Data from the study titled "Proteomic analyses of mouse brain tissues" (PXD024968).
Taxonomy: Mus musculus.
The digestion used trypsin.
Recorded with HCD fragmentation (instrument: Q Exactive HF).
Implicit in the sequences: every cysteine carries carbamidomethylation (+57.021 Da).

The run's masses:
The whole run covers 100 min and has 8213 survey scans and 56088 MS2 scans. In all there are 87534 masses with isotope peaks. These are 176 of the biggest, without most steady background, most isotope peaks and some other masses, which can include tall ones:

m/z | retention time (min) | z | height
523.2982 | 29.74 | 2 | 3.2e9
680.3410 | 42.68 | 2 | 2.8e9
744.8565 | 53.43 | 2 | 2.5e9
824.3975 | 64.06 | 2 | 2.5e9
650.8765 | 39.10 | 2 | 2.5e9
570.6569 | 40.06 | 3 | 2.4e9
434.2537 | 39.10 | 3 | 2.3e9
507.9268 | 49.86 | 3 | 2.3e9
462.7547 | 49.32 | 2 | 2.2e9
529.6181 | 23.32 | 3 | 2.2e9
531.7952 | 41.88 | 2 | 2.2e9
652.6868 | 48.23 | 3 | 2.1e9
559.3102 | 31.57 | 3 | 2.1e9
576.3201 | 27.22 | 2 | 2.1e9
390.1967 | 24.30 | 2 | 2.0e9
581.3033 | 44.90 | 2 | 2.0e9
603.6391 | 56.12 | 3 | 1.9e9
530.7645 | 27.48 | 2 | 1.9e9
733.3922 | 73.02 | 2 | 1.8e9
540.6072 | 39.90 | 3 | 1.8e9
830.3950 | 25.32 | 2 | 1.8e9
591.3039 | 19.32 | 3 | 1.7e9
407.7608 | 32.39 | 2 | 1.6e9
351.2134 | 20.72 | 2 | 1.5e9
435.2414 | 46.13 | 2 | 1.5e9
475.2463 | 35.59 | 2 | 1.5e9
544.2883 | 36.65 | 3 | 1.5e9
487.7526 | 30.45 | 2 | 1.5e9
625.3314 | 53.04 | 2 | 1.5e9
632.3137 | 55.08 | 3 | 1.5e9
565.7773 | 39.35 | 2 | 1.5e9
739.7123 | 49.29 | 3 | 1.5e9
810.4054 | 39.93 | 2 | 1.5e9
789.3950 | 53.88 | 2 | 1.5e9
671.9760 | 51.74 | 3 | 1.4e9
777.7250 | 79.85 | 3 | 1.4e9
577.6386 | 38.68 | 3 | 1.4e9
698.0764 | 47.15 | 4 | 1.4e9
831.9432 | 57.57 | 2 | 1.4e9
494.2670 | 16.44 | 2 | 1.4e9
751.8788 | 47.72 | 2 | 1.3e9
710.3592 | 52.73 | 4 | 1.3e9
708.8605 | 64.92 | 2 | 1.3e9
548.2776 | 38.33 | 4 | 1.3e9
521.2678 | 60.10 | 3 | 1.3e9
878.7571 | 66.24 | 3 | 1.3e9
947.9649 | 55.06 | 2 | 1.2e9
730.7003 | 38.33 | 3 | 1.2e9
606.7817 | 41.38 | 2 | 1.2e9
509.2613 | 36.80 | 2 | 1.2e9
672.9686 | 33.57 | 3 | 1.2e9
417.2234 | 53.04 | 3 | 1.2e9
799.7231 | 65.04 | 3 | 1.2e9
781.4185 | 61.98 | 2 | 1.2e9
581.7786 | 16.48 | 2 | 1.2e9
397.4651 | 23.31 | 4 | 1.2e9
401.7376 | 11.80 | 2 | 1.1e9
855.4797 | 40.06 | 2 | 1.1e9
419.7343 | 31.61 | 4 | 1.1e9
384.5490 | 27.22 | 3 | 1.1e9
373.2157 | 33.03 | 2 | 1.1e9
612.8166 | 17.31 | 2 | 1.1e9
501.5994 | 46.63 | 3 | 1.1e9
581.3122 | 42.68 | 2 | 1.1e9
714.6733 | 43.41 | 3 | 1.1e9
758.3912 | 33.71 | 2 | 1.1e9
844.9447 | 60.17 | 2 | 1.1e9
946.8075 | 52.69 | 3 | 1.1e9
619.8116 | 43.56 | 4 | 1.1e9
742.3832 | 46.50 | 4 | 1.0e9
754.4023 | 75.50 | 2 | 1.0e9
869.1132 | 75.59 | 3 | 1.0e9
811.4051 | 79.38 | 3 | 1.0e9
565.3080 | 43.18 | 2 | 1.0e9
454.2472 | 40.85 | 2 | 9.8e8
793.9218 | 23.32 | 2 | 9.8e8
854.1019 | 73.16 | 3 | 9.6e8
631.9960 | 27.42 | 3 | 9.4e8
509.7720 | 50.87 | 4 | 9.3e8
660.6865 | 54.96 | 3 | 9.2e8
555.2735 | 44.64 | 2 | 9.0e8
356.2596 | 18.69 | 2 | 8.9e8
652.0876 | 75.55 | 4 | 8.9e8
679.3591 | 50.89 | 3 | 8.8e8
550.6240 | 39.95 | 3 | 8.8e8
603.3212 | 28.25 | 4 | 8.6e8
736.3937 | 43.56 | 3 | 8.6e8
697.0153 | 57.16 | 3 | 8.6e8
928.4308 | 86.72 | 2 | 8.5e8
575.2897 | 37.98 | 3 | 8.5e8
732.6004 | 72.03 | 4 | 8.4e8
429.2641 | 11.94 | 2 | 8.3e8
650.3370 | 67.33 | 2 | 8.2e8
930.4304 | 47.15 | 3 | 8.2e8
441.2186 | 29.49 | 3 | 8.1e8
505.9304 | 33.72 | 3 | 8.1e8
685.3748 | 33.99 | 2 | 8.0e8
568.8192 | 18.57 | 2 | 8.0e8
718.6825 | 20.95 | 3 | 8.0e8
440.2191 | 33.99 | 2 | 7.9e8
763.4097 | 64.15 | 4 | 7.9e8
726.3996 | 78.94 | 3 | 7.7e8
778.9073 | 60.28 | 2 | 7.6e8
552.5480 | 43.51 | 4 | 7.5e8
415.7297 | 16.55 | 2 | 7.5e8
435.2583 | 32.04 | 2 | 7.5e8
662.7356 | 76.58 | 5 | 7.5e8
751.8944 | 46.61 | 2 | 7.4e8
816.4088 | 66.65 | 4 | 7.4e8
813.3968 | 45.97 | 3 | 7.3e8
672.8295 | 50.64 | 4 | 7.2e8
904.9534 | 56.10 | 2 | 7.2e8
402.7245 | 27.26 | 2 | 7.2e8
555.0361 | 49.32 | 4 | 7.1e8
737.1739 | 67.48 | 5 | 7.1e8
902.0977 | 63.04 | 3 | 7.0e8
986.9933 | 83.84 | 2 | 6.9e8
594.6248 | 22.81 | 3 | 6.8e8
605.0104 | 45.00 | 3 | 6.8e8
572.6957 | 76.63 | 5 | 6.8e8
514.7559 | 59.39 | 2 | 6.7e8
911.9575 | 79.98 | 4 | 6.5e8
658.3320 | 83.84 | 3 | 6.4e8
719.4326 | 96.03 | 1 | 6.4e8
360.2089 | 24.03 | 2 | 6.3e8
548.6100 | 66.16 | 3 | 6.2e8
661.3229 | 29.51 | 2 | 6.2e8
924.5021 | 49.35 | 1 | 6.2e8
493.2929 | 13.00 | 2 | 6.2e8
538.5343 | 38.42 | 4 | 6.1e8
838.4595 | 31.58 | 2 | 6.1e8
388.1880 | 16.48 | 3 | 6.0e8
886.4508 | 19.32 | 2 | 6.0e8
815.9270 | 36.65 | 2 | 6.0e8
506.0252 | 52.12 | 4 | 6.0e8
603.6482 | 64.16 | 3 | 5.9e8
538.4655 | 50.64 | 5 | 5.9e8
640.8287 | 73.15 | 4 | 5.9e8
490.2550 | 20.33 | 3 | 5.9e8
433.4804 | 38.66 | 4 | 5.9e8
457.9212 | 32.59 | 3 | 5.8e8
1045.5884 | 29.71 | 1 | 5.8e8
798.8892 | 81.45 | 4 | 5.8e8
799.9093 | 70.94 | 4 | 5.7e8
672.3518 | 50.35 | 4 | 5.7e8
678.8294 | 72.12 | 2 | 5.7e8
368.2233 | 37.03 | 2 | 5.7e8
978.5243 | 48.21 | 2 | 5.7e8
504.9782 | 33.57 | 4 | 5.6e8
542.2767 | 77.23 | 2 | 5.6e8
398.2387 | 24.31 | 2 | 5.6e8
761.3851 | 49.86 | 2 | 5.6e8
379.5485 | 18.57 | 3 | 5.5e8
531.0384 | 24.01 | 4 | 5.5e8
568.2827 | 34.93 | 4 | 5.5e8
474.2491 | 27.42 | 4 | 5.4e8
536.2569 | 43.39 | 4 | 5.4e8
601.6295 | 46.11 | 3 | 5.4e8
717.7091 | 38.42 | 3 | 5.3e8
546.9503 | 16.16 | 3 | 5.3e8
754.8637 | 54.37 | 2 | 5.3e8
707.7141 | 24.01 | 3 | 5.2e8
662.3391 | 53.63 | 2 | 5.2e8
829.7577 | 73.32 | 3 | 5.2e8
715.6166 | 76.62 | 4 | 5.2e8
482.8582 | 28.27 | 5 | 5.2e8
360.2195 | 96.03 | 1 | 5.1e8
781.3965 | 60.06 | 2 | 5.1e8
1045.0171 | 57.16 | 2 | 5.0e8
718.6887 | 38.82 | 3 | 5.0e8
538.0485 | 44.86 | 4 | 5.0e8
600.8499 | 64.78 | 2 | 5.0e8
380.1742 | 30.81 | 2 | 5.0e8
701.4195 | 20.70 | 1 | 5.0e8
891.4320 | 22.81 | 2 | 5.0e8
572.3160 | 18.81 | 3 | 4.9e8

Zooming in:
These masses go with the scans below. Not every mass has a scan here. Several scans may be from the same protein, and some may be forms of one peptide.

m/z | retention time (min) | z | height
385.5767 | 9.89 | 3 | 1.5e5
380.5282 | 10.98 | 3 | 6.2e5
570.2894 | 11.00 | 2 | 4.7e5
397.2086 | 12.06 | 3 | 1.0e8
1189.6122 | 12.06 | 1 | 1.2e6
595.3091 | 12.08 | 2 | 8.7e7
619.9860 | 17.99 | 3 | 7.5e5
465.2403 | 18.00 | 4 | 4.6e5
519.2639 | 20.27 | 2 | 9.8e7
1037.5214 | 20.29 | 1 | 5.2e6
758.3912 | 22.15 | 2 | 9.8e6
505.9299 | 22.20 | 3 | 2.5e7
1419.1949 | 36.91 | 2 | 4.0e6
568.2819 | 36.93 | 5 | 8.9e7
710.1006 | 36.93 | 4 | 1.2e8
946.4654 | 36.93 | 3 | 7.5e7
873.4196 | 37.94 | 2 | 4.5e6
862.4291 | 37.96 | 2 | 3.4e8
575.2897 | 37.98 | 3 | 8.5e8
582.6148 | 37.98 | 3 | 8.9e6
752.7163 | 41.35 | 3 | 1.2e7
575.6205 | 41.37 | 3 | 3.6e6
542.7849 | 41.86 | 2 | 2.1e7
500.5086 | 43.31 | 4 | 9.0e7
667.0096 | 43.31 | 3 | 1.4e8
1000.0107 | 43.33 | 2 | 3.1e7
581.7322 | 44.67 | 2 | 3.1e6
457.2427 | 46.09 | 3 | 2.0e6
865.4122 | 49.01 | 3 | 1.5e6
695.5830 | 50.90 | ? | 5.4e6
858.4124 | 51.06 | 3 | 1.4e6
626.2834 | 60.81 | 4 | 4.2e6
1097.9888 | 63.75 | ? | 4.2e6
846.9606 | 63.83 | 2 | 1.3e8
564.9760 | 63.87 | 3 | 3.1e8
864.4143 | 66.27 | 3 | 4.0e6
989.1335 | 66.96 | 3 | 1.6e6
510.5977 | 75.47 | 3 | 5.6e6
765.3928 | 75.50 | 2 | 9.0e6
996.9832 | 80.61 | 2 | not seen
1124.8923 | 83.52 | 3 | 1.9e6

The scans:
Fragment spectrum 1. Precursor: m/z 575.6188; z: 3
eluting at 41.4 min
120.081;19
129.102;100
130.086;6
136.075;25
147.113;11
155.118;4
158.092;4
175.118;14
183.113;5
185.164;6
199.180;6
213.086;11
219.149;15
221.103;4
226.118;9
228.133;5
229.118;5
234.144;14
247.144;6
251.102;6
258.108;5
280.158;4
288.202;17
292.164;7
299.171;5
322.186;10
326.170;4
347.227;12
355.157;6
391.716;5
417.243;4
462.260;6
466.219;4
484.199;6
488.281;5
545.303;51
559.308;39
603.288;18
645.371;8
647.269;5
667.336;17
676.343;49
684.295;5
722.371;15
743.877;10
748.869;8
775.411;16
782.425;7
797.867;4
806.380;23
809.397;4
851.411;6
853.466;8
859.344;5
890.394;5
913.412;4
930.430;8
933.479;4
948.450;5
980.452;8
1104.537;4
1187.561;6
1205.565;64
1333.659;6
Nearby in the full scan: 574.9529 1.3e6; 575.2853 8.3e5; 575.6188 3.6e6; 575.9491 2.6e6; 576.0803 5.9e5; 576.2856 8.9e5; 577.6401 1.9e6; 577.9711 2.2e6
Ion assignments: y1-H2O 129.10, y1-NH3 130.09, imm(Y) 136.08, y1 147.11, b2 229.12, y2 234.14, y5²⁺ 280.16, internal PDL 326.17, y3 347.23, y4 462.26, y5 559.31, y10²⁺ 603.29, internal PQEEY 647.27, y11²⁺ 667.34, y6 722.37, y12²⁺ 748.87, y13-NH3²⁺ 797.87, y13²⁺ 806.38, y7 851.41, y8 980.45, y10-H2O 1187.56, y10 1205.57, y11 1333.66
Leading candidate: LN(+0.98)YKPQEEYPDLSK
Probability correct: 0.98

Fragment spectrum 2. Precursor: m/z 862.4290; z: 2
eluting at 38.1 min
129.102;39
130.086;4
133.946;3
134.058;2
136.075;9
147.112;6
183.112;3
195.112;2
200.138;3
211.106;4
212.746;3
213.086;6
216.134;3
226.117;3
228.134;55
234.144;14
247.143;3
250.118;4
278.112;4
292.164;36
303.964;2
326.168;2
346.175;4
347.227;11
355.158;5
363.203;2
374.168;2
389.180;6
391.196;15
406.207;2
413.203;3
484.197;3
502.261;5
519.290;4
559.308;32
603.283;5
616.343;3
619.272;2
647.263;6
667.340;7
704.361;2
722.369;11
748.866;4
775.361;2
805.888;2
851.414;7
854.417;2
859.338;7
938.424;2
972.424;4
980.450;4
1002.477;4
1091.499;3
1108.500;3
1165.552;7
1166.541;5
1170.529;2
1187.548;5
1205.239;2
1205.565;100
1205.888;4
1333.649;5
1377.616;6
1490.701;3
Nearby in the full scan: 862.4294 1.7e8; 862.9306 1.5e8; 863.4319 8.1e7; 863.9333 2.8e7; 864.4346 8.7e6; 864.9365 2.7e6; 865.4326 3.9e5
Compared with scan 1, this peptide measures about 0.99 Da lighter. Recurring here: that scan's y6, y7, y8, y10, y10²⁺, y11, y11²⁺ and y12²⁺. Moved by the same mass, divided by the ion's charge: that scan's b2 to 228.13, y13²⁺ to 805.89.
Ion assignments: y1-H2O 129.10, y1-NH3 130.09, imm(Y) 136.08, y1 147.11, a2 200.14, b2-NH3 211.11, internal PD 213.09, y2-H2O 216.13, internal PQ 226.12, b2 228.13, y2 234.14, internal NY-CO 250.12, internal NY 278.11, internal YK 292.16, internal PDL 326.17, y3 347.23, internal PQE 355.16, a3 363.20, b3-NH3 374.17, b3 391.20, internal NYK 406.21, internal PDLS 413.20, b4-NH3 502.26, b4 519.29, y5 559.31, y10²⁺ 603.28, b5 616.34, internal PQEEY 647.26, y11²⁺ 667.34, y6-H2O 704.36, y6 722.37, y12²⁺ 748.87, y13²⁺ 805.89, y7 851.41, y8 980.45, b8 1002.48, y9-NH3 1091.50, y9 1108.50, b9 1165.55, y10-H2O 1187.55, y10 1205.57, y11 1333.65, b11 1377.62, b12 1490.70
Leading candidate: LNYKPQEEYPDLSK
Probability correct: 0.99

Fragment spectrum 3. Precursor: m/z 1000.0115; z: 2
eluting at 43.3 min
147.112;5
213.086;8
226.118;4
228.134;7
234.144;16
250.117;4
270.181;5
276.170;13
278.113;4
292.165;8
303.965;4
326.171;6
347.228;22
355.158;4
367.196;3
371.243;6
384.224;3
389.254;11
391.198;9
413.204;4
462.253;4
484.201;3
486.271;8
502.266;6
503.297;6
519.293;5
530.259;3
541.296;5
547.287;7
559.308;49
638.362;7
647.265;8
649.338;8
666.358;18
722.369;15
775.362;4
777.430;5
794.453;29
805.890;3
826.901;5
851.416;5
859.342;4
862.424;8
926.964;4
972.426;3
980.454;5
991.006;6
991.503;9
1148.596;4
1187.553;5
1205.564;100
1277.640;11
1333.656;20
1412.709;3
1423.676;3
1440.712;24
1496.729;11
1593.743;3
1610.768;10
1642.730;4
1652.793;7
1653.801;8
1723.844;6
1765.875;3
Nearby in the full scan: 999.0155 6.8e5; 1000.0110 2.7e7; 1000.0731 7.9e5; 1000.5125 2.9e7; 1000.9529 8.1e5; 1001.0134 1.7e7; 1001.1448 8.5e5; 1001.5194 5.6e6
Relative to scan 2, this peptide measures about 275.16 Da heavier. The peaks in common include scan 2's y3, y5, y6, y7, y8, y10, y11 and y13²⁺. Moved by the same mass: that scan's b2 to 503.30 (b4 here), b3 to 666.36 (b5 here), b4 to 794.45 (b6 here), b8 to 1277.64 (b10 here), b9 to 1440.71 (b11 here).
Ion assignments: y1 147.11, internal PD 213.09, internal PQ 226.12, internal LN 228.13, y2 234.14, internal NY-CO 250.12, b2 276.17, internal NY 278.11, internal YK 292.17, internal PDL 326.17, y3 347.23, internal PQE 355.16, b3-H2O 371.24, b3 389.25, internal LNY 391.20, internal PDLS 413.20, y4 462.25, internal PQEE 484.20, b4-NH3 486.27, b4 503.30, internal KLNY 519.29, y5-H2O 541.30, y5 559.31, a5 638.36, internal PQEEY 647.27, b5-NH3 649.34, b5 666.36, y6 722.37, b6-NH3 777.43, b6 794.45, y13²⁺ 805.89, b13²⁺ 826.90, y7 851.42, y14²⁺ 862.42, b15²⁺ 926.96, y8 980.45, parent-H2O²⁺ 991.01, parent-NH3²⁺ 991.50, b9 1148.60, y10-H2O 1187.55, y10 1205.56, b10 1277.64, y11 1333.66, a11 1412.71, b11-NH3 1423.68, b11 1440.71, y12 1496.73, y13-NH3 1593.74, y13 1610.77, b13 1652.79, b13 iso1 1653.80, y14 1723.84, b14 1765.88
Leading candidate: FKLNYKPQEEYPDLSK
Probability correct: 0.99

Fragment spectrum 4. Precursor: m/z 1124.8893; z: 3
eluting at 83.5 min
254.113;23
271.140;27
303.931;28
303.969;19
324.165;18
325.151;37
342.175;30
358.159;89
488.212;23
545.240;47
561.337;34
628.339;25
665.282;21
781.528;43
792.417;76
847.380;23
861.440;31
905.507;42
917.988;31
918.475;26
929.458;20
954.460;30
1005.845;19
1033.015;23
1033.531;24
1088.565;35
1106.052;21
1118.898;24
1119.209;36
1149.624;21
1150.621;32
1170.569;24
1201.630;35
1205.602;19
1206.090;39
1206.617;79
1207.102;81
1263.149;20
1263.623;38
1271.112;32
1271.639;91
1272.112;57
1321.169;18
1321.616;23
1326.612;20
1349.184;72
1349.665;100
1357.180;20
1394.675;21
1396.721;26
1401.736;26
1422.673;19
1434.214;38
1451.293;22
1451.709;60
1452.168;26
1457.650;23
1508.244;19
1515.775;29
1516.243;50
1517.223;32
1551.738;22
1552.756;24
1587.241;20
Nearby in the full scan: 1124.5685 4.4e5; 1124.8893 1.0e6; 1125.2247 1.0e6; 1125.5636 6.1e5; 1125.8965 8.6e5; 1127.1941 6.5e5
Ion assignments: b3-NH3 254.11, b3 271.14, b4-H2O 324.17, b4-NH3 325.15, b4 342.18, b5-NH3 488.21, b6-NH3 545.24, y7 781.53, y15²⁺ 918.48, y18²⁺ 1033.02, b11 1033.53, parent-H2O³⁺ 1118.90, parent-NH3³⁺ 1119.21, y20²⁺ 1170.57, y21²⁺ 1206.09, y22²⁺ 1271.64, y23²⁺ 1321.17, y24²⁺ 1349.67, y12 1401.74, b15 1422.67, y27²⁺ 1516.24, y28²⁺ 1551.74
Leading candidate: QAAAYGLGVMAQFGGDN(+0.98)YRPFCTDALPLLVR
Probability correct: 0.20
Alternatives: QAAAYGLGVMAQ(+0.98)FGGDNYRPFCTDALPLLVR (0.15)

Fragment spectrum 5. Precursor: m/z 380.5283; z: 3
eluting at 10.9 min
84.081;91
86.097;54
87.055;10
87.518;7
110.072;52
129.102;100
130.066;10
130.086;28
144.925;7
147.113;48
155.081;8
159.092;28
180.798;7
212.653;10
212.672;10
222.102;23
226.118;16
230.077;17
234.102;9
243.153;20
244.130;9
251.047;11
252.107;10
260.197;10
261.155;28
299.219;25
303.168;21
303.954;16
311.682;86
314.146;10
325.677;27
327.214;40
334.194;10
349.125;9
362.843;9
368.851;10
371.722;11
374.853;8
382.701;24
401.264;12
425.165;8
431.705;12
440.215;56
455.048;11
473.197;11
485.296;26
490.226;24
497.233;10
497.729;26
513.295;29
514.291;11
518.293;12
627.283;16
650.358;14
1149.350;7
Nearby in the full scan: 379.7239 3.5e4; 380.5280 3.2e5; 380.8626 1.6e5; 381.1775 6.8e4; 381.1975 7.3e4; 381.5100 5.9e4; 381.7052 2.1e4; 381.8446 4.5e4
Ion assignments: imm(K-NH3) 84.08, imm(L/I) 86.10, imm(N) 87.06, imm(H) 110.07, y1-H2O 129.10, y1-NH3 130.09, y1 147.11, imm(W) 159.09, internal ND 230.08, y2-NH3 244.13, internal HN 252.11, y2 261.16, a3 299.22, y5²⁺ 314.15, b5²⁺ 325.68, b3 327.21, parent-NH3³⁺ 374.85, b6²⁺ 382.70, b7-NH3²⁺ 431.71, b7²⁺ 440.22, y4-NH3 473.20, a4 485.30, y4 490.23, b8²⁺ 497.23, b4 513.30, y5 627.28, b5 650.36
Leading candidate: RGIWHNDNK
Probability correct: 0.99

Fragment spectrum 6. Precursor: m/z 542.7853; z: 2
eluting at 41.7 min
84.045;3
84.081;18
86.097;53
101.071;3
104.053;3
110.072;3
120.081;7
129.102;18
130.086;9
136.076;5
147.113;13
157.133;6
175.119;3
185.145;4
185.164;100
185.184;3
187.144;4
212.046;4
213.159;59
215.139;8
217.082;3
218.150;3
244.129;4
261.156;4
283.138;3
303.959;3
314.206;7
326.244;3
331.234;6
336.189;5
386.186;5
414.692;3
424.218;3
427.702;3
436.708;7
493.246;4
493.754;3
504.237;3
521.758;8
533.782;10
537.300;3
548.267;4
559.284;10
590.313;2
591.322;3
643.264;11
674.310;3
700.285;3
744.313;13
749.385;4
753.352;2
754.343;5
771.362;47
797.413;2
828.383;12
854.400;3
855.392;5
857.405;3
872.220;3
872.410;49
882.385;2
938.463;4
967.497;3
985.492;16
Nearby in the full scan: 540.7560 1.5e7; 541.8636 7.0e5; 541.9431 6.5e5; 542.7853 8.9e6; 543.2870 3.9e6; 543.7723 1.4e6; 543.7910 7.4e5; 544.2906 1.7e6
Ion assignments: imm(K-NH3) 84.08, imm(L/I) 86.10, y1-H2O 129.10, y1-NH3 130.09, imm(Y) 136.08, y1 147.11, a2 185.16, internal LT-CO 187.14, b2 213.16, internal LT 215.14, y2-NH3 244.13, y2 261.16, b3 314.21, y6²⁺ 386.19, y3 424.22, y7-H2O²⁺ 427.70, y7²⁺ 436.71, y8²⁺ 493.25, parent-H2O²⁺ 533.78, y4 537.30, b5 548.27, y5 674.31, y6-H2O 753.35, y6-NH3 754.34, y6 771.36, y7-H2O 854.40, y7-NH3 855.39, y7 872.41, b8 938.46, y8 985.49
Leading candidate: VLTPDLYNK and a sodium ion in place of a proton (+21.982 Da), position not fixed by the fragments
Probability correct: 0.90

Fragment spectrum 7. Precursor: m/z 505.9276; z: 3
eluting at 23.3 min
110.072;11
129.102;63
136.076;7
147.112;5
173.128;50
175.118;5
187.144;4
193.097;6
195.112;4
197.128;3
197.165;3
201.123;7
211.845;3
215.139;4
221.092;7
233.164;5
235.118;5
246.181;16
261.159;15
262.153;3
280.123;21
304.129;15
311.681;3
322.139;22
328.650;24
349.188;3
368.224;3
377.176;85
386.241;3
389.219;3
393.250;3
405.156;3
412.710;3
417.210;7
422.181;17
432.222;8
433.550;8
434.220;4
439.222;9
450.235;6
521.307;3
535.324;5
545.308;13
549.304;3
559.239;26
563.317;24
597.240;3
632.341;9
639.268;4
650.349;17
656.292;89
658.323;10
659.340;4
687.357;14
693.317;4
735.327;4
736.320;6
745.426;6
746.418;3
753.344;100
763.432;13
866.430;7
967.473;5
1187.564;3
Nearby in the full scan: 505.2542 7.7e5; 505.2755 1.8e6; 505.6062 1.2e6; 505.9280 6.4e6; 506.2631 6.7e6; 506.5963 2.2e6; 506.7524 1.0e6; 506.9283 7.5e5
Ion assignments: imm(H) 110.07, imm(Y) 136.08, a2 173.13, y1 175.12, internal TL-CO 187.14, internal GY-CO 193.10, internal PP 195.11, internal TL-H2O 197.13, b2 201.12, internal TL 215.14, internal GY 221.09, internal PH 235.12, y2 262.15, y4²⁺ 280.12, internal GYT-H2O 304.13, internal GYT 322.14, y5²⁺ 328.65, internal KGY 349.19, b4-H2O 368.22, y6²⁺ 377.18, b4 386.24, y3-NH3 405.16, y3 422.18, y11³⁺ 439.22, internal KGYT 450.24, a5 521.31, b5 549.30, y4 559.24, b6-H2O 632.34, y5-NH3 639.27, b6 650.35, y5 656.29, y6-H2O 735.33, y6-NH3 736.32, b7-H2O 745.43, y6 753.34, b7 763.43, y7 866.43, y8 967.47, y10 1187.56
Leading candidate: SIKGYTLPPHCSR
Probability correct: 0.99

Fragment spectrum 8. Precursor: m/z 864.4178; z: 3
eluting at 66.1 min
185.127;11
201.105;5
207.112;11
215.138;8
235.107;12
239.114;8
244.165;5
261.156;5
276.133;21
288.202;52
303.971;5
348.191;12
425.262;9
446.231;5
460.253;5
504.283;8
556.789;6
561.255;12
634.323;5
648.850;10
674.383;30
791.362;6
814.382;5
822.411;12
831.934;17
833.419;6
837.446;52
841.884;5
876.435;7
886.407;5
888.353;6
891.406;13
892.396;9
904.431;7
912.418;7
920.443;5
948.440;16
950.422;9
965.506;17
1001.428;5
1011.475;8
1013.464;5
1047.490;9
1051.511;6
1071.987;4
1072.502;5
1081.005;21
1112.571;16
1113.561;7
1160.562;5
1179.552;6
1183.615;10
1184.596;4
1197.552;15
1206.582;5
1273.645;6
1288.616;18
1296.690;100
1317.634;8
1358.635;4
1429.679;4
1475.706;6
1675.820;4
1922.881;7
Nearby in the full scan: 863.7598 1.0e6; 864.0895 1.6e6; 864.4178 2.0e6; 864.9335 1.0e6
Ion assignments: y2 288.20, y3 425.26, y13²⁺ 822.41, y7 912.42, b8 948.44, y8 1011.48, y9-H2O 1179.55, y9 1197.55, b16 1922.88
Leading candidate: GIWHNDN(-17.03)KSFLVWVNEEDHLR
Probability correct: 0.20
Alternatives: GIWHN(-17.03)DNKSFLVWVNEEDHLR (0.20)

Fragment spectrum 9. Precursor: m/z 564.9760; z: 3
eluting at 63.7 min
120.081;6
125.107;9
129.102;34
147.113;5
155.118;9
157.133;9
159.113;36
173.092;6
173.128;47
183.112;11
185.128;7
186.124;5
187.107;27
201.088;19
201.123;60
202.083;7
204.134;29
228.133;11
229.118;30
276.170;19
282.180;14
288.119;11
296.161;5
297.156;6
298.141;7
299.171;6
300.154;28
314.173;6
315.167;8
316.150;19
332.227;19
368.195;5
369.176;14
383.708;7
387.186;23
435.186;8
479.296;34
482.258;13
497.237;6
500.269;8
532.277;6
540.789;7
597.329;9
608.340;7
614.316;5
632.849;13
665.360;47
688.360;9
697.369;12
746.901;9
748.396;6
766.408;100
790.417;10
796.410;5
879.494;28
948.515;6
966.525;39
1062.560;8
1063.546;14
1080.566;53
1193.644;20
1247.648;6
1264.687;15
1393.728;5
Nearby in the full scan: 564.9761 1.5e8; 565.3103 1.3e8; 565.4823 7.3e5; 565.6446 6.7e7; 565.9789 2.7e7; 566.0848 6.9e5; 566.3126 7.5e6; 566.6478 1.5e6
Ion assignments: imm(F) 120.08, y1-H2O 129.10, y1 147.11, internal AL-CO 157.13, internal EA-CO 173.09, a2 173.13, b2-H2O 183.11, internal AL 185.13, y2-H2O 186.12, y2-NH3 187.11, internal EA 201.09, b2 201.12, internal NS 202.08, y2 204.13, internal LN 228.13, internal VE 229.12, internal FK 276.17, b3-H2O 282.18, internal TGE 288.12, y5-NH3²⁺ 296.16, internal LNS-H2O 297.16, internal SVE-H2O 298.14, internal ALN 299.17, internal VEA 300.15, internal EAL 314.17, internal LNS 315.17, internal SVE 316.15, y3 332.23, y7²⁺ 383.71, internal SVEA 387.19, internal TGEF 435.19, y4 479.30, b5-H2O 482.26, b5 500.27, y10-NH3²⁺ 532.28, y10²⁺ 540.79, y11²⁺ 597.33, y5 608.34, y12²⁺ 632.85, y6 665.36, y13-H2O²⁺ 688.36, y13²⁺ 697.37, y14²⁺ 746.90, y7-H2O 748.40, y7 766.41, y15²⁺ 790.42, y8 879.49, y9-H2O 948.52, y9 966.53, y10-H2O 1062.56, y10-NH3 1063.55, y10 1080.57, y11 1193.64, y12 1264.69, y13 1393.73
Leading candidate: LSVEALNSLTGEFKGK
Probability correct: 0.99

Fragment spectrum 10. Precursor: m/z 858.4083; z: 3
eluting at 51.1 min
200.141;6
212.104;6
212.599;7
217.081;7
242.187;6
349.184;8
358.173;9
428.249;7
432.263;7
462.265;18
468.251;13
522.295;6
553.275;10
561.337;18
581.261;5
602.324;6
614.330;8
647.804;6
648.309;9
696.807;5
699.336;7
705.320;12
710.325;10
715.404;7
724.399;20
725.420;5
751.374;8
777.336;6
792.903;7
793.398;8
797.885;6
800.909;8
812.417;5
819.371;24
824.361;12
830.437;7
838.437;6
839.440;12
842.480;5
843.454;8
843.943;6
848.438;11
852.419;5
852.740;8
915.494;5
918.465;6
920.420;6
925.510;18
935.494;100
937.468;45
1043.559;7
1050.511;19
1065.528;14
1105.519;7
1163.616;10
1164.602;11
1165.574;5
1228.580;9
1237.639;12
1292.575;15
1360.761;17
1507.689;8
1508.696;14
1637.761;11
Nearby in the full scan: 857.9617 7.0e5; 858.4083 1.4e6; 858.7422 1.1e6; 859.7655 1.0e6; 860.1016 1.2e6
Ion assignments: internal PN 212.10, b2 217.08, internal LK 242.19, y3 349.18, internal KGGD 358.17, y4 462.27, y8²⁺ 468.25, b10-NH3²⁺ 553.28, y5 561.34, b5 581.26, b12²⁺ 647.80, b12²⁺ iso1 648.31, b13-NH3²⁺ 696.81, b13²⁺ 705.32, y6 724.40, b15²⁺ 819.37, b7 824.36, y7 838.44, y7 iso1 839.44, parent-NH3³⁺ 852.42, y8-NH3 918.47, b8-NH3 920.42, y8 935.49, y9 1050.51, b9 1065.53, b10-NH3 1105.52, y10 1163.62, y14 1507.69, y14 iso1 1508.70, b15 1637.76
Leading candidate: TDLNHENLKGGDDLDPNYVLSSR via the M+1 peak
Probability correct: 0.90

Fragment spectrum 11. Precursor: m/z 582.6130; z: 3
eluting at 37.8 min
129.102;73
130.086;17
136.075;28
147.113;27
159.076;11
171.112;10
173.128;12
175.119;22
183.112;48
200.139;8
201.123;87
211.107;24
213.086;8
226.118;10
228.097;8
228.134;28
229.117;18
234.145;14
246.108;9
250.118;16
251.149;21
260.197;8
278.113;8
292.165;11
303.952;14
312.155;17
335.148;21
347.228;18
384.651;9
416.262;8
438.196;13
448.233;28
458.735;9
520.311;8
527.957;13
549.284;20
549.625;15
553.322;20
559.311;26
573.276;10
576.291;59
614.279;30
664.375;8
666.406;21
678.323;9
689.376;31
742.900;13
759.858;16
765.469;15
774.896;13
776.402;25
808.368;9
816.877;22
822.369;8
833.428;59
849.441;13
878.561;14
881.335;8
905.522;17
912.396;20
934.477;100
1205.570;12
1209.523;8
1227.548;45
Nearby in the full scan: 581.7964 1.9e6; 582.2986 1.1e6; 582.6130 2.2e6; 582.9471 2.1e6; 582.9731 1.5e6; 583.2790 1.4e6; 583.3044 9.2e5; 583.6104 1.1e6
Compared with scan 2, the neutral mass is about 21.97 Da heavier. Shared peaks include that scan's b2, y1, y2, y3 and y5. Shifted by that mass, divided by the ion's charge: that scan's y10 to 1227.55, y10²⁺ to 614.28, y11²⁺ to 678.32, y12²⁺ to 759.86, y13²⁺ to 816.88.
Ion assignments: y1-H2O 129.10, y1-NH3 130.09, imm(Y) 136.08, y1 147.11, a2 200.14, b2-NH3 211.11, b2 228.13, y2 234.15, y3 347.23, y5 559.31, y10²⁺ 614.28, y11²⁺ 678.32, y12²⁺ 759.86, y13-NH3²⁺ 808.37, y13²⁺ 816.88, y10 1227.55
Leading candidate: LNYKPQEEYPDLSK and a sodium ion in place of a proton (+21.982 Da), position not fixed by the fragments
Probability correct: 0.90

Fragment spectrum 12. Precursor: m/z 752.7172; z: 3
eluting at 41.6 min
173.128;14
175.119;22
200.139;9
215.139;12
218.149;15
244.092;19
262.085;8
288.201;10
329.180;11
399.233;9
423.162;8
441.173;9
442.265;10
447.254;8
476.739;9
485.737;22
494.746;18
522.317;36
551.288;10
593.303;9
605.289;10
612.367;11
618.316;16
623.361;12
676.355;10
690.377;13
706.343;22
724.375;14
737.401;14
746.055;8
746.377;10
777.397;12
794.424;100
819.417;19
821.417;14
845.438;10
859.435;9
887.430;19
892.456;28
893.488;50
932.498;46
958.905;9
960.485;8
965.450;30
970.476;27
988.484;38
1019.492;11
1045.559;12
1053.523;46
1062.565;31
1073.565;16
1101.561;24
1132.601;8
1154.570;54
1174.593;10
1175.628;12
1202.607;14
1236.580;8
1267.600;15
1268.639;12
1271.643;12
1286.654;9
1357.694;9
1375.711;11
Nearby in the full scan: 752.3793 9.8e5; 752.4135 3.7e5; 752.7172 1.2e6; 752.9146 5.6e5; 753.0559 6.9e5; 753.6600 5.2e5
Ion assignments: no ion series assigned
Leading candidate: no confident match
Several fragments fit a peptide of similar m/z: EIRPGGNYTITCVGNTPHLR (3+), giving y1 175.12, y2 288.20, b3 399.23, y4 522.32, y5 623.36, b7 724.38, y6 737.40, y7 794.42, b9 988.48, y9 1053.52, y10 1154.57

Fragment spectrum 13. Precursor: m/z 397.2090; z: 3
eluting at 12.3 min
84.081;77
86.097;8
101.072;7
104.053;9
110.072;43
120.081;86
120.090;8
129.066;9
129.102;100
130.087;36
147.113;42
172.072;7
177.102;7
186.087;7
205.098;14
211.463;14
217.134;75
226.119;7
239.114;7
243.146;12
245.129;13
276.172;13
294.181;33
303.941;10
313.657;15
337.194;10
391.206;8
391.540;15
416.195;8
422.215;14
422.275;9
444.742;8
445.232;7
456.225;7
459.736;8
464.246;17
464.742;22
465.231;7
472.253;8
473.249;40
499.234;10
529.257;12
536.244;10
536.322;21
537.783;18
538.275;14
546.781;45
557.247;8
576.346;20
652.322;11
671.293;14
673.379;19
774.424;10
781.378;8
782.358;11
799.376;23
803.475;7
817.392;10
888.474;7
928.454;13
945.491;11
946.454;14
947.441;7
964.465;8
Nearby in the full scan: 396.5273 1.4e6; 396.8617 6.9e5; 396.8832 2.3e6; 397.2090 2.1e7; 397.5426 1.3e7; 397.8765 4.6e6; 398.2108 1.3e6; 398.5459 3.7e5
Ion assignments: imm(K-NH3) 84.08, imm(H) 110.07, imm(F) 120.08, y1-H2O 129.10, y1-NH3 130.09, y1 147.11, internal GN 172.07, internal FG-CO 177.10, internal FG 205.10, a2 217.13, internal TH 239.11, internal NK 243.15, b2 245.13, y2-H2O 276.17, y2 294.18, y5²⁺ 337.19, parent-H2O³⁺ 391.21, parent-NH3³⁺ 391.54, b4 416.20, y3 422.28, y7²⁺ 444.74, y8-H2O²⁺ 464.25, y8-NH3²⁺ 464.74, y8²⁺ 473.25, b5-H2O 499.23, y4 536.32, y9-H2O²⁺ 537.78, y9-NH3²⁺ 538.28, y9²⁺ 546.78, y5 673.38, y6 774.42, y7 888.47, y8-NH3 928.45, y8 945.49
Leading candidate: PFGNTHNKFK
Probability correct: 0.99

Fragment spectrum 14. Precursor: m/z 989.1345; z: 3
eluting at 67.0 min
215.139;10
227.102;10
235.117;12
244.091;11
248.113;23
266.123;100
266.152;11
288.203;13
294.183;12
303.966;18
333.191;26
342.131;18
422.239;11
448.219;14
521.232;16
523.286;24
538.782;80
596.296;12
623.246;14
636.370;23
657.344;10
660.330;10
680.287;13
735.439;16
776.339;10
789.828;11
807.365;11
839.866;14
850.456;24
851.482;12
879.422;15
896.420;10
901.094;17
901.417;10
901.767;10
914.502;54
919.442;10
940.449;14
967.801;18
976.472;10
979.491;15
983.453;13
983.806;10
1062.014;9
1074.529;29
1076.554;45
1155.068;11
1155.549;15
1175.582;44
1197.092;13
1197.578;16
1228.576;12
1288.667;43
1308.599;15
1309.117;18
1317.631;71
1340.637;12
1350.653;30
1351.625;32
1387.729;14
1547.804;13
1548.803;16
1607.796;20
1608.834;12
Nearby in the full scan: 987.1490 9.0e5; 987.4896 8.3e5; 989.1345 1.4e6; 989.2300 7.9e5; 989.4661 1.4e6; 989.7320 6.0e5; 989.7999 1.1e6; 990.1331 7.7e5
Ion assignments: b3-H2O 248.11, b3 266.12, y2 288.20, b10²⁺ 623.25, b13²⁺ 789.83, y9 914.50, parent-CH4SO³⁺ 967.80, parent-NH3³⁺ 983.45, y19²⁺ 1062.01, y10 1074.53, y20²⁺ 1155.07, y11 1175.58, y21²⁺ 1228.58, y12 1288.67, y13 1387.73, y15 1607.80
Leading candidate: AGHPFM(+15.99)WNEHLGYVLTCPSNLGTGLR and a sodium ion in place of a proton (+21.982 Da), position not fixed by the fragments
Probability correct: 0.40

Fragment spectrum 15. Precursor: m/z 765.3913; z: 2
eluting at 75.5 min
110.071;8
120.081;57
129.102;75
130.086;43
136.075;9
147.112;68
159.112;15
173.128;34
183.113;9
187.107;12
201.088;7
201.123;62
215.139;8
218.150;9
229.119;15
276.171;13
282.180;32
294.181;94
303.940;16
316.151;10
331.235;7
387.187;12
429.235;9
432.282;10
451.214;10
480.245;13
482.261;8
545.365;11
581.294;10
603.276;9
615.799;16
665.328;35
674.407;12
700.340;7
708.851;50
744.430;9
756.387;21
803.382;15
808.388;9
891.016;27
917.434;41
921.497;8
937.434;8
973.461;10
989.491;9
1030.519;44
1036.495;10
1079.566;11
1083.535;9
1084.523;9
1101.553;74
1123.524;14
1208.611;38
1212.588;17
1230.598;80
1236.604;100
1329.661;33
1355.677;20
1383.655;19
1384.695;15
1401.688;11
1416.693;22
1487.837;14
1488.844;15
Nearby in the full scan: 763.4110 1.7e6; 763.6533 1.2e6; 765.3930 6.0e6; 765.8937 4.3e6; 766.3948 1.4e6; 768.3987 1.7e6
Relative to scan 9, the neutral mass is about 163.14 Da lighter. Shared peaks include scan 9's b2 and y1. Moved by the same mass: scan 9's y7 to 603.28 (y5 here), y9 to 803.38 (y7 here), y10 to 917.43 (y8 here), y11 to 1030.52 (y9 here), y12 to 1101.55 (y10 here).
Ion assignments: imm(F) 120.08, y1-H2O 129.10, y1-NH3 130.09, y1 147.11, internal SV-CO 159.11, a2 173.13, b2-H2O 183.11, internal SV 187.11, internal EA 201.09, b2 201.12, internal LT 215.14, internal VE 229.12, y2-H2O 276.17, b3-H2O 282.18, y2 294.18, internal SVE 316.15, internal SVEA 387.19, b4 429.24, b5-H2O 482.26, y5 603.28, y11²⁺ 615.80, y12²⁺ 665.33, y13-NH3²⁺ 700.34, y13²⁺ 708.85, parent-H2O²⁺ 756.39, y7 803.38, y8 917.43, y9 1030.52, y10-H2O 1083.54, y10-NH3 1084.52, y10 1101.55, a12 1208.61, y11-H2O 1212.59, y11 1230.60, b12 1236.60, y12 1329.66, a13 1355.68, b13 1383.66, y13 1416.69
Leading candidate: LSVEALNSLTGEFK, carrying a sodium ion in place of a proton (+21.982 Da) at an undetermined site
Probability correct: 0.90

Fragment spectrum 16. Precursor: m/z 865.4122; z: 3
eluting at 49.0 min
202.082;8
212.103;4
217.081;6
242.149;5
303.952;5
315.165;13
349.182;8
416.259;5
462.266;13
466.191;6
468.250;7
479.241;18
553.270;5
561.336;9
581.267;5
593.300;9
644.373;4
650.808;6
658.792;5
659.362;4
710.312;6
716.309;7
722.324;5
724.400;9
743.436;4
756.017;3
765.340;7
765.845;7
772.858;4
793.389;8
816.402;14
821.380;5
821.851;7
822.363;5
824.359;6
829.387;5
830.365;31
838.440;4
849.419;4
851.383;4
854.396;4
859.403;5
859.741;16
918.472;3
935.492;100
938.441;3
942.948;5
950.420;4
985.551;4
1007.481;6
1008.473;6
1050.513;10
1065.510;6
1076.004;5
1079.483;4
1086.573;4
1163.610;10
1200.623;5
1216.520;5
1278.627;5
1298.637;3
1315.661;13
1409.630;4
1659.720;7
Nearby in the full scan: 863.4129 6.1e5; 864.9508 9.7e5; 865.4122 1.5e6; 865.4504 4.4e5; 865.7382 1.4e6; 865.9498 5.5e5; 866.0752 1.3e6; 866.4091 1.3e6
Ion assignments: internal PN 212.10, b2 217.08, y3 349.18, y4 462.27, y8²⁺ 468.25, b10-NH3²⁺ 553.27, y5 561.34, b5 581.27, b12²⁺ 658.79, b6 710.31, b13²⁺ 716.31, y6 724.40, y14²⁺ 765.34, y14²⁺ iso1 765.85, b14²⁺ 772.86, b15-NH3²⁺ 821.85, b7 824.36, y15²⁺ 829.39, b15²⁺ 830.37, y7 838.44, parent-H2O³⁺ 859.40, parent-NH3³⁺ 859.74, y8-NH3 918.47, y8 935.49, y17²⁺ 942.95, y18²⁺ 1007.48, y9 1050.51, y19²⁺ 1076.00, y10 1163.61, y11 1278.63, b15 1659.72
Leading candidate: TDLNHENLKGGDDLDPNYVLSSR + a sodium ion in place of a proton (+21.982 Da) (site open)
Probability correct: 0.90

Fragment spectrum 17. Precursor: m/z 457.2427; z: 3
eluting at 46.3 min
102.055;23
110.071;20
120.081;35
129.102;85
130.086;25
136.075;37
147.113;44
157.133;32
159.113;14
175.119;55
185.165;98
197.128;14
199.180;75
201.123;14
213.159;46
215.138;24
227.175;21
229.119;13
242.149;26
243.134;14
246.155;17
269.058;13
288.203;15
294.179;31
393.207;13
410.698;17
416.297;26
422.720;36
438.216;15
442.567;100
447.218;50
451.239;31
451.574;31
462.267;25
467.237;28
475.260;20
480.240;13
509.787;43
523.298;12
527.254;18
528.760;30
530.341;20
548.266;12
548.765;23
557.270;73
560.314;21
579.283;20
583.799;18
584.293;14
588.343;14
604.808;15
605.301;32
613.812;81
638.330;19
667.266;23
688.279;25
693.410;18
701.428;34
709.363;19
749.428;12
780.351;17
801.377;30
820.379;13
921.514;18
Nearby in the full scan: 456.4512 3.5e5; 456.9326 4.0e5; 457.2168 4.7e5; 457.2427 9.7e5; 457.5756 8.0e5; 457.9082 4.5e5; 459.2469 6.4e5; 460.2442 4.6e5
Compared with scan 6, this peptide measures about 285.15 Da heavier. Recurring here: that scan's b2. Shifted by that mass, divided by the ion's charge: that scan's y6²⁺ to 528.76 (y8²⁺ here), y7²⁺ to 579.28 (y9²⁺ here).
Ion assignments: imm(Y) 136.08, y1 175.12, a2 185.17, b2 213.16, y2 288.20, y3 416.30, parent-H2O³⁺ 451.24, parent-H2O³⁺ iso1 451.57, y8²⁺ 528.76, y4 530.34, y9²⁺ 579.28, y5 693.41
Leading candidate: VLTPDLYNKLR with a calcium ion in place of two protons (+37.947 Da) (unlocalised)
Probability correct: 0.90

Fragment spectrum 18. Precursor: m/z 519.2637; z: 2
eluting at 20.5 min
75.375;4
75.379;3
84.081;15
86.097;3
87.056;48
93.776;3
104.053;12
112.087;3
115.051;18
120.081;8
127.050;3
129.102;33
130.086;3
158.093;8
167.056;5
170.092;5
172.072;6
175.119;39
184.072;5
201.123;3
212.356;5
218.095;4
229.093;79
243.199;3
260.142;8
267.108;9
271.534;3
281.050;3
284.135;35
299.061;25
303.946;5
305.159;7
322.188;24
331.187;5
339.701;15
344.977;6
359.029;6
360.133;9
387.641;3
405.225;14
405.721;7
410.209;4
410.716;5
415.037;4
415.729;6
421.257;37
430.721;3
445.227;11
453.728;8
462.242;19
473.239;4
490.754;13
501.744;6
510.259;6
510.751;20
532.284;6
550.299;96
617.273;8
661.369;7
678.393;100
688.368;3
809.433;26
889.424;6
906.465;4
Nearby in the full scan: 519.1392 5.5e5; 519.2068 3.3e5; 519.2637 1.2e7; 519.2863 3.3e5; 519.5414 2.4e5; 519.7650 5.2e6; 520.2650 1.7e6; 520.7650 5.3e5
Ion assignments: imm(K-NH3) 84.08, a2 87.06, imm(M) 104.05, imm(R-NH3) 112.09, b2 115.05, imm(F) 120.08, y1-NH3 158.09, internal GN 172.07, y1 175.12, b3 229.09, internal MK 260.14, y2-NH3 305.16, y2 322.19, y5-NH3²⁺ 331.19, y5²⁺ 339.70, b4 360.13, y6²⁺ 405.23, y3 421.26, y7-NH3²⁺ 453.73, y7²⁺ 462.24, y8²⁺ 490.75, parent-H2O²⁺ 510.26, parent-NH3²⁺ 510.75, y4-H2O 532.28, y4 550.30, b6 617.27, y5-NH3 661.37, y5 678.39, y6 809.43
Leading candidate: GGNMKEVFR
Probability correct: 0.99

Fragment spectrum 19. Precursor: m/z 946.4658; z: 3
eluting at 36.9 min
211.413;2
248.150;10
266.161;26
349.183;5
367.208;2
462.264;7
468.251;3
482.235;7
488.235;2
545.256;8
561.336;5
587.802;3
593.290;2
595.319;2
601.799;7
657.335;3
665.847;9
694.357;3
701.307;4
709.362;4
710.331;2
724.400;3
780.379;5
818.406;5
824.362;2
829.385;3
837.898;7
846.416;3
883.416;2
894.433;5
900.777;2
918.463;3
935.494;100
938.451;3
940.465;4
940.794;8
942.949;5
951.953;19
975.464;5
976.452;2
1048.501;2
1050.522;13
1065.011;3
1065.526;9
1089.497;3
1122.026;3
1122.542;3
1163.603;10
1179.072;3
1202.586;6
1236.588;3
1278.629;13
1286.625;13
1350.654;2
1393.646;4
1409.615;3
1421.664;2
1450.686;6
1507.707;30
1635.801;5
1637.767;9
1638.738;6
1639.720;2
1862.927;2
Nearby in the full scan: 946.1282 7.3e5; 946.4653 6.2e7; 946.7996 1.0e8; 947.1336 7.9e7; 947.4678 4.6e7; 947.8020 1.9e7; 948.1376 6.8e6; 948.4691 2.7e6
Against scan 16, this peptide measures about 243.16 Da heavier. The peaks in common include scan 16's y4, y5, y6, y8, y8²⁺, y9, y10 and y11. Moved by the same mass, divided by the ion's charge: that scan's b12²⁺ to 780.38 (b14²⁺ here), b13²⁺ to 837.90 (b15²⁺ here), b14²⁺ to 894.43 (b16²⁺ here), b15²⁺ to 951.95 (b17²⁺ here).
Ion assignments: b2-H2O 248.15, b2 266.16, y3 349.18, b3 367.21, y4 462.26, y8²⁺ 468.25, b4 482.24, b8²⁺ 488.24, b9²⁺ 545.26, y5 561.34, b10-NH3²⁺ 593.29, b5 595.32, b10²⁺ 601.80, b11-NH3²⁺ 657.34, b11²⁺ 665.85, b12²⁺ 694.36, b6 709.36, y6 724.40, b14²⁺ 780.38, y15²⁺ 818.41, b7-NH3 829.39, b15²⁺ 837.90, b7 846.42, b16²⁺ 894.43, y24³⁺ 900.78, y8-NH3 918.46, y8 935.49, parent-H2O³⁺ 940.47, parent-NH3³⁺ 940.79, b17-H2O²⁺ 942.95, b17²⁺ 951.95, b8 975.46, b19-H2O²⁺ 1048.50, y9 1050.52, y19²⁺ 1065.01, b9 1089.50, y20²⁺ 1122.03, y10 1163.60, b10 1202.59, b22-NH3²⁺ 1236.59, y11 1278.63, y23²⁺ 1286.63, y24²⁺ 1350.65, y12 1393.65, y13 1450.69, y14 1507.71, y15 1635.80, y17 1862.93
Leading candidate: HKTDLNHENLKGGDDLDPNYVLSSR
Probability correct: 0.99

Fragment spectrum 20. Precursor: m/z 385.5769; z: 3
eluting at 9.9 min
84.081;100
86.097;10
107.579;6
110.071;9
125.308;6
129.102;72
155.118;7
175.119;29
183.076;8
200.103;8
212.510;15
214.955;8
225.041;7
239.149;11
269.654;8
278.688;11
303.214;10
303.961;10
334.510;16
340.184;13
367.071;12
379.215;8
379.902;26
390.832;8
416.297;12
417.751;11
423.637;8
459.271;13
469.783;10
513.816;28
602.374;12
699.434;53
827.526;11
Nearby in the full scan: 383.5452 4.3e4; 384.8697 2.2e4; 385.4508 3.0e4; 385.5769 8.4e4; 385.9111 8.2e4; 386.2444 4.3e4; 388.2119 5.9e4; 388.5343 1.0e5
Ion assignments: imm(K-NH3) 84.08, imm(L/I) 86.10, y1 175.12, y2 303.21, parent-NH3³⁺ 379.90, y3 416.30, b7-H2O²⁺ 417.75, y7-NH3²⁺ 469.78, y8²⁺ 513.82, y4 602.37, y5 699.43, y6 827.53
Leading candidate: KAQKPWLKR
Probability correct: 0.99

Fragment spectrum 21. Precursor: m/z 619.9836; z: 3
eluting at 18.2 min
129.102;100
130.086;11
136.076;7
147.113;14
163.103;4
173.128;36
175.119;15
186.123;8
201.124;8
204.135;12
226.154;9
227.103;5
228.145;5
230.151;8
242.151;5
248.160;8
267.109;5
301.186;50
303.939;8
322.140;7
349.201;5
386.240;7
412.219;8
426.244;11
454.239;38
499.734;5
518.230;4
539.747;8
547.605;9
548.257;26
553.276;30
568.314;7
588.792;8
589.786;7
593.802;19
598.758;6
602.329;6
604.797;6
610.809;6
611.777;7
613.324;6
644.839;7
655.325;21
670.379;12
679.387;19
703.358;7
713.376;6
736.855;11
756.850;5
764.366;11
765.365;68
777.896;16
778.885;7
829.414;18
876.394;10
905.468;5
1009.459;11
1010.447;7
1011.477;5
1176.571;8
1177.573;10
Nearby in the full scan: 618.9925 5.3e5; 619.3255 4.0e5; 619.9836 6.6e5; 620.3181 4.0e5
Relative to scan 7, the neutral mass is about 342.17 Da heavier. Recurring here: scan 7's b2, b4 and y1. Moved by the same mass, divided by the ion's charge: that scan's y5²⁺ to 499.73 (y8²⁺ here), y6²⁺ to 548.26 (y9²⁺ here), y11³⁺ to 553.28 (y14³⁺ here).
Ion assignments: imm(Y) 136.08, a2 173.13, y1 175.12, b2 201.12, internal GYT 322.14, b4 386.24, y8²⁺ 499.73, y9-NH3²⁺ 539.75, y9²⁺ 548.26, y14³⁺ 553.28, y10²⁺ 604.80, y11²⁺ 655.33, y12²⁺ 736.86, y13-NH3²⁺ 756.85, y13²⁺ 765.37, b14²⁺ 777.90, y14²⁺ 829.41
Leading candidate: SIKGYTLPPHCSRGER
Probability correct: 0.99

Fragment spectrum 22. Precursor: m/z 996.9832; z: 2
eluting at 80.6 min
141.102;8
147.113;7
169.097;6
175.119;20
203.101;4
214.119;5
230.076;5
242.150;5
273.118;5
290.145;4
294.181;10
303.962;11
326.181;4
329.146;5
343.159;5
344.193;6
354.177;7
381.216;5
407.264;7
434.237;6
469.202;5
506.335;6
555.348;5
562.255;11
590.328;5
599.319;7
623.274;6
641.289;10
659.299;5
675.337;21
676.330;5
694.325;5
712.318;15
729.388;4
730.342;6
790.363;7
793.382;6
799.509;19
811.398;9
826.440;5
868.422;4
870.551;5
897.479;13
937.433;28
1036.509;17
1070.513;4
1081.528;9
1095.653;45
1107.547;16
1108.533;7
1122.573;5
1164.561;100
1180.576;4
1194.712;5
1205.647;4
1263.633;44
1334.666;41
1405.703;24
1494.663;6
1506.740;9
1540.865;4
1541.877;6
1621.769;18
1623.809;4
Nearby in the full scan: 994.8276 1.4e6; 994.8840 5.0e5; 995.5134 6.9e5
Ion assignments: y1 175.12, internal GGV 214.12, internal AAV 242.15, b4 273.12, y2 290.15, internal GGVD 329.15, b5-H2O 354.18, b6-H2O 469.20, y5 562.26, b8-H2O 641.29, b8 659.30, y6 675.34, b9-H2O 712.32, b9 730.34, y7 790.36, y16²⁺ 811.40, b11-H2O 868.42, y8 937.43, y9 1036.51, y10 1107.55, y11 1164.56, y12 1263.63, y13 1334.67, y14 1405.70, y15 1506.74, y16 1621.77
Leading candidate: GTGGVDTAAVGAVFDISNADR
Probability correct: 0.99
Apparently also in the isolation window: APPSVFAQVPQAPPVLVFK (2+), giving y1 147.11, b2 169.10, y2 294.18, y4 506.34, b6 599.32, y7 799.51, b9 897.48, y10 1095.65

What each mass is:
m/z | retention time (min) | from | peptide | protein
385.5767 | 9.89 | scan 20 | KAQKPWLKR | Pacsin3
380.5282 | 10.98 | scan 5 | RGIWHNDNK | Ckm (or a close relative)
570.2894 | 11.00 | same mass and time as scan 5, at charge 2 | RGIWHNDNK | Ckm (or a close relative)
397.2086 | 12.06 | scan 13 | PFGNTHNKFK | Ckm
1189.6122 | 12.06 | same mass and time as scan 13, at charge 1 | PFGNTHNKFK | Ckm
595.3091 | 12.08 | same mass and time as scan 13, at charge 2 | PFGNTHNKFK | Ckm
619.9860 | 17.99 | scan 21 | SIKGYTLPPHCSRGER | Ckm
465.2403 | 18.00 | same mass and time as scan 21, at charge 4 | SIKGYTLPPHCSRGER | Ckm
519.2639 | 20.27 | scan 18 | GGNMKEVFR | Ckm
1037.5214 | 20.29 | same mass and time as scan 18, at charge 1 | GGNMKEVFR | Ckm
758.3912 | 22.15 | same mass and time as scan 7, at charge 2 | SIKGYTLPPHCSR | Ckm
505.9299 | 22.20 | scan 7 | SIKGYTLPPHCSR | Ckm
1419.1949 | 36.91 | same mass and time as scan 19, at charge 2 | HKTDLNHENLKGGDDLDPNYVLSSR | Ckm
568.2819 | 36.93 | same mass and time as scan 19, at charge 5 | HKTDLNHENLKGGDDLDPNYVLSSR | Ckm
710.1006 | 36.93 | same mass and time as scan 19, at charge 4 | HKTDLNHENLKGGDDLDPNYVLSSR | Ckm
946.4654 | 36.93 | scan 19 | HKTDLNHENLKGGDDLDPNYVLSSR | Ckm
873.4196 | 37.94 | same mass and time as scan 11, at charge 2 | LNYKPQEEYPDLSK plus a sodium ion in place of a proton (+21.982 Da), site not determined | Ckm
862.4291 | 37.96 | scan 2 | LNYKPQEEYPDLSK | Ckm
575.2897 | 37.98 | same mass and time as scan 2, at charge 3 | LNYKPQEEYPDLSK | Ckm
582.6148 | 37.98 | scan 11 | LNYKPQEEYPDLSK and a sodium ion in place of a proton (+21.982 Da), position not fixed by the fragments | Ckm
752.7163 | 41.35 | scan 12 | unknown | -
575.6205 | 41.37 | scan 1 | LN(+0.98)YKPQEEYPDLSK | Ckm
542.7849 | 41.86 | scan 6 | VLTPDLYNK, carrying a sodium ion in place of a proton (+21.982 Da) at an undetermined site | Ckm
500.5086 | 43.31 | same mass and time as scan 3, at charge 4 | FKLNYKPQEEYPDLSK | Ckm
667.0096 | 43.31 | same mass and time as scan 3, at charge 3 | FKLNYKPQEEYPDLSK | Ckm
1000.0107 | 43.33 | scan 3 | FKLNYKPQEEYPDLSK | Ckm
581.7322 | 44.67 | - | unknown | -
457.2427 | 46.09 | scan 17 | VLTPDLYNKLR and a calcium ion in place of two protons (+37.947 Da), position not fixed by the fragments | Ckm
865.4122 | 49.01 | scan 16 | TDLNHENLKGGDDLDPNYVLSSR + a sodium ion in place of a proton (+21.982 Da) (site open) | Ckm
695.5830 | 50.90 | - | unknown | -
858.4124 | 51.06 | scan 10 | TDLNHENLKGGDDLDPNYVLSSR via the M+1 peak | Ckm
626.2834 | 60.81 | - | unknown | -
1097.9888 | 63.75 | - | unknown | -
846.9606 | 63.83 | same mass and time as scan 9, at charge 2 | LSVEALNSLTGEFKGK | Ckm
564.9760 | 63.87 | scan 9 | LSVEALNSLTGEFKGK | Ckm
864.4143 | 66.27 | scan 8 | GIWHNDN(-17.03)KSFLVWVNEEDHLR (only a guess) | Ckm, if the peptide is right
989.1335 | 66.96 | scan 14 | AGHPFM(+15.99)WNEHLGYVLTCPSNLGTGLR plus a sodium ion in place of a proton (+21.982 Da), site not determined (only a guess) | Ckm, if the peptide is right
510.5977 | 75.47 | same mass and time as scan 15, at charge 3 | LSVEALNSLTGEFK with a sodium ion in place of a proton (+21.982 Da) (unlocalised) | Ckm
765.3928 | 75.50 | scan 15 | LSVEALNSLTGEFK with a sodium ion in place of a proton (+21.982 Da); the site is not settled | Ckm
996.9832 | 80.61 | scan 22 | GTGGVDTAAVGAVFDISNADR | Ckm
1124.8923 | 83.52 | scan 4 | QAAAYGLGVMAQFGGDN(+0.98)YRPFCTDALPLLVR (only a guess) | Ipo5, if the peptide is right

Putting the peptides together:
- Scans 1, 2, 3, 5, 6, 7, 9, 10, 11, 13, 15, 16, 17, 18, 19, 21 and 22: 14 peptides of Creatine kinase M-type (Ckm, P07310). These scans cover residues 2-25, 33-43, 106-130, 136-151, 157-172, 215-223, 243-251 and 321-341 of its 381 residues. 1 of the peptides could also come from a close relative. Scans 8 and 14 may belong here too.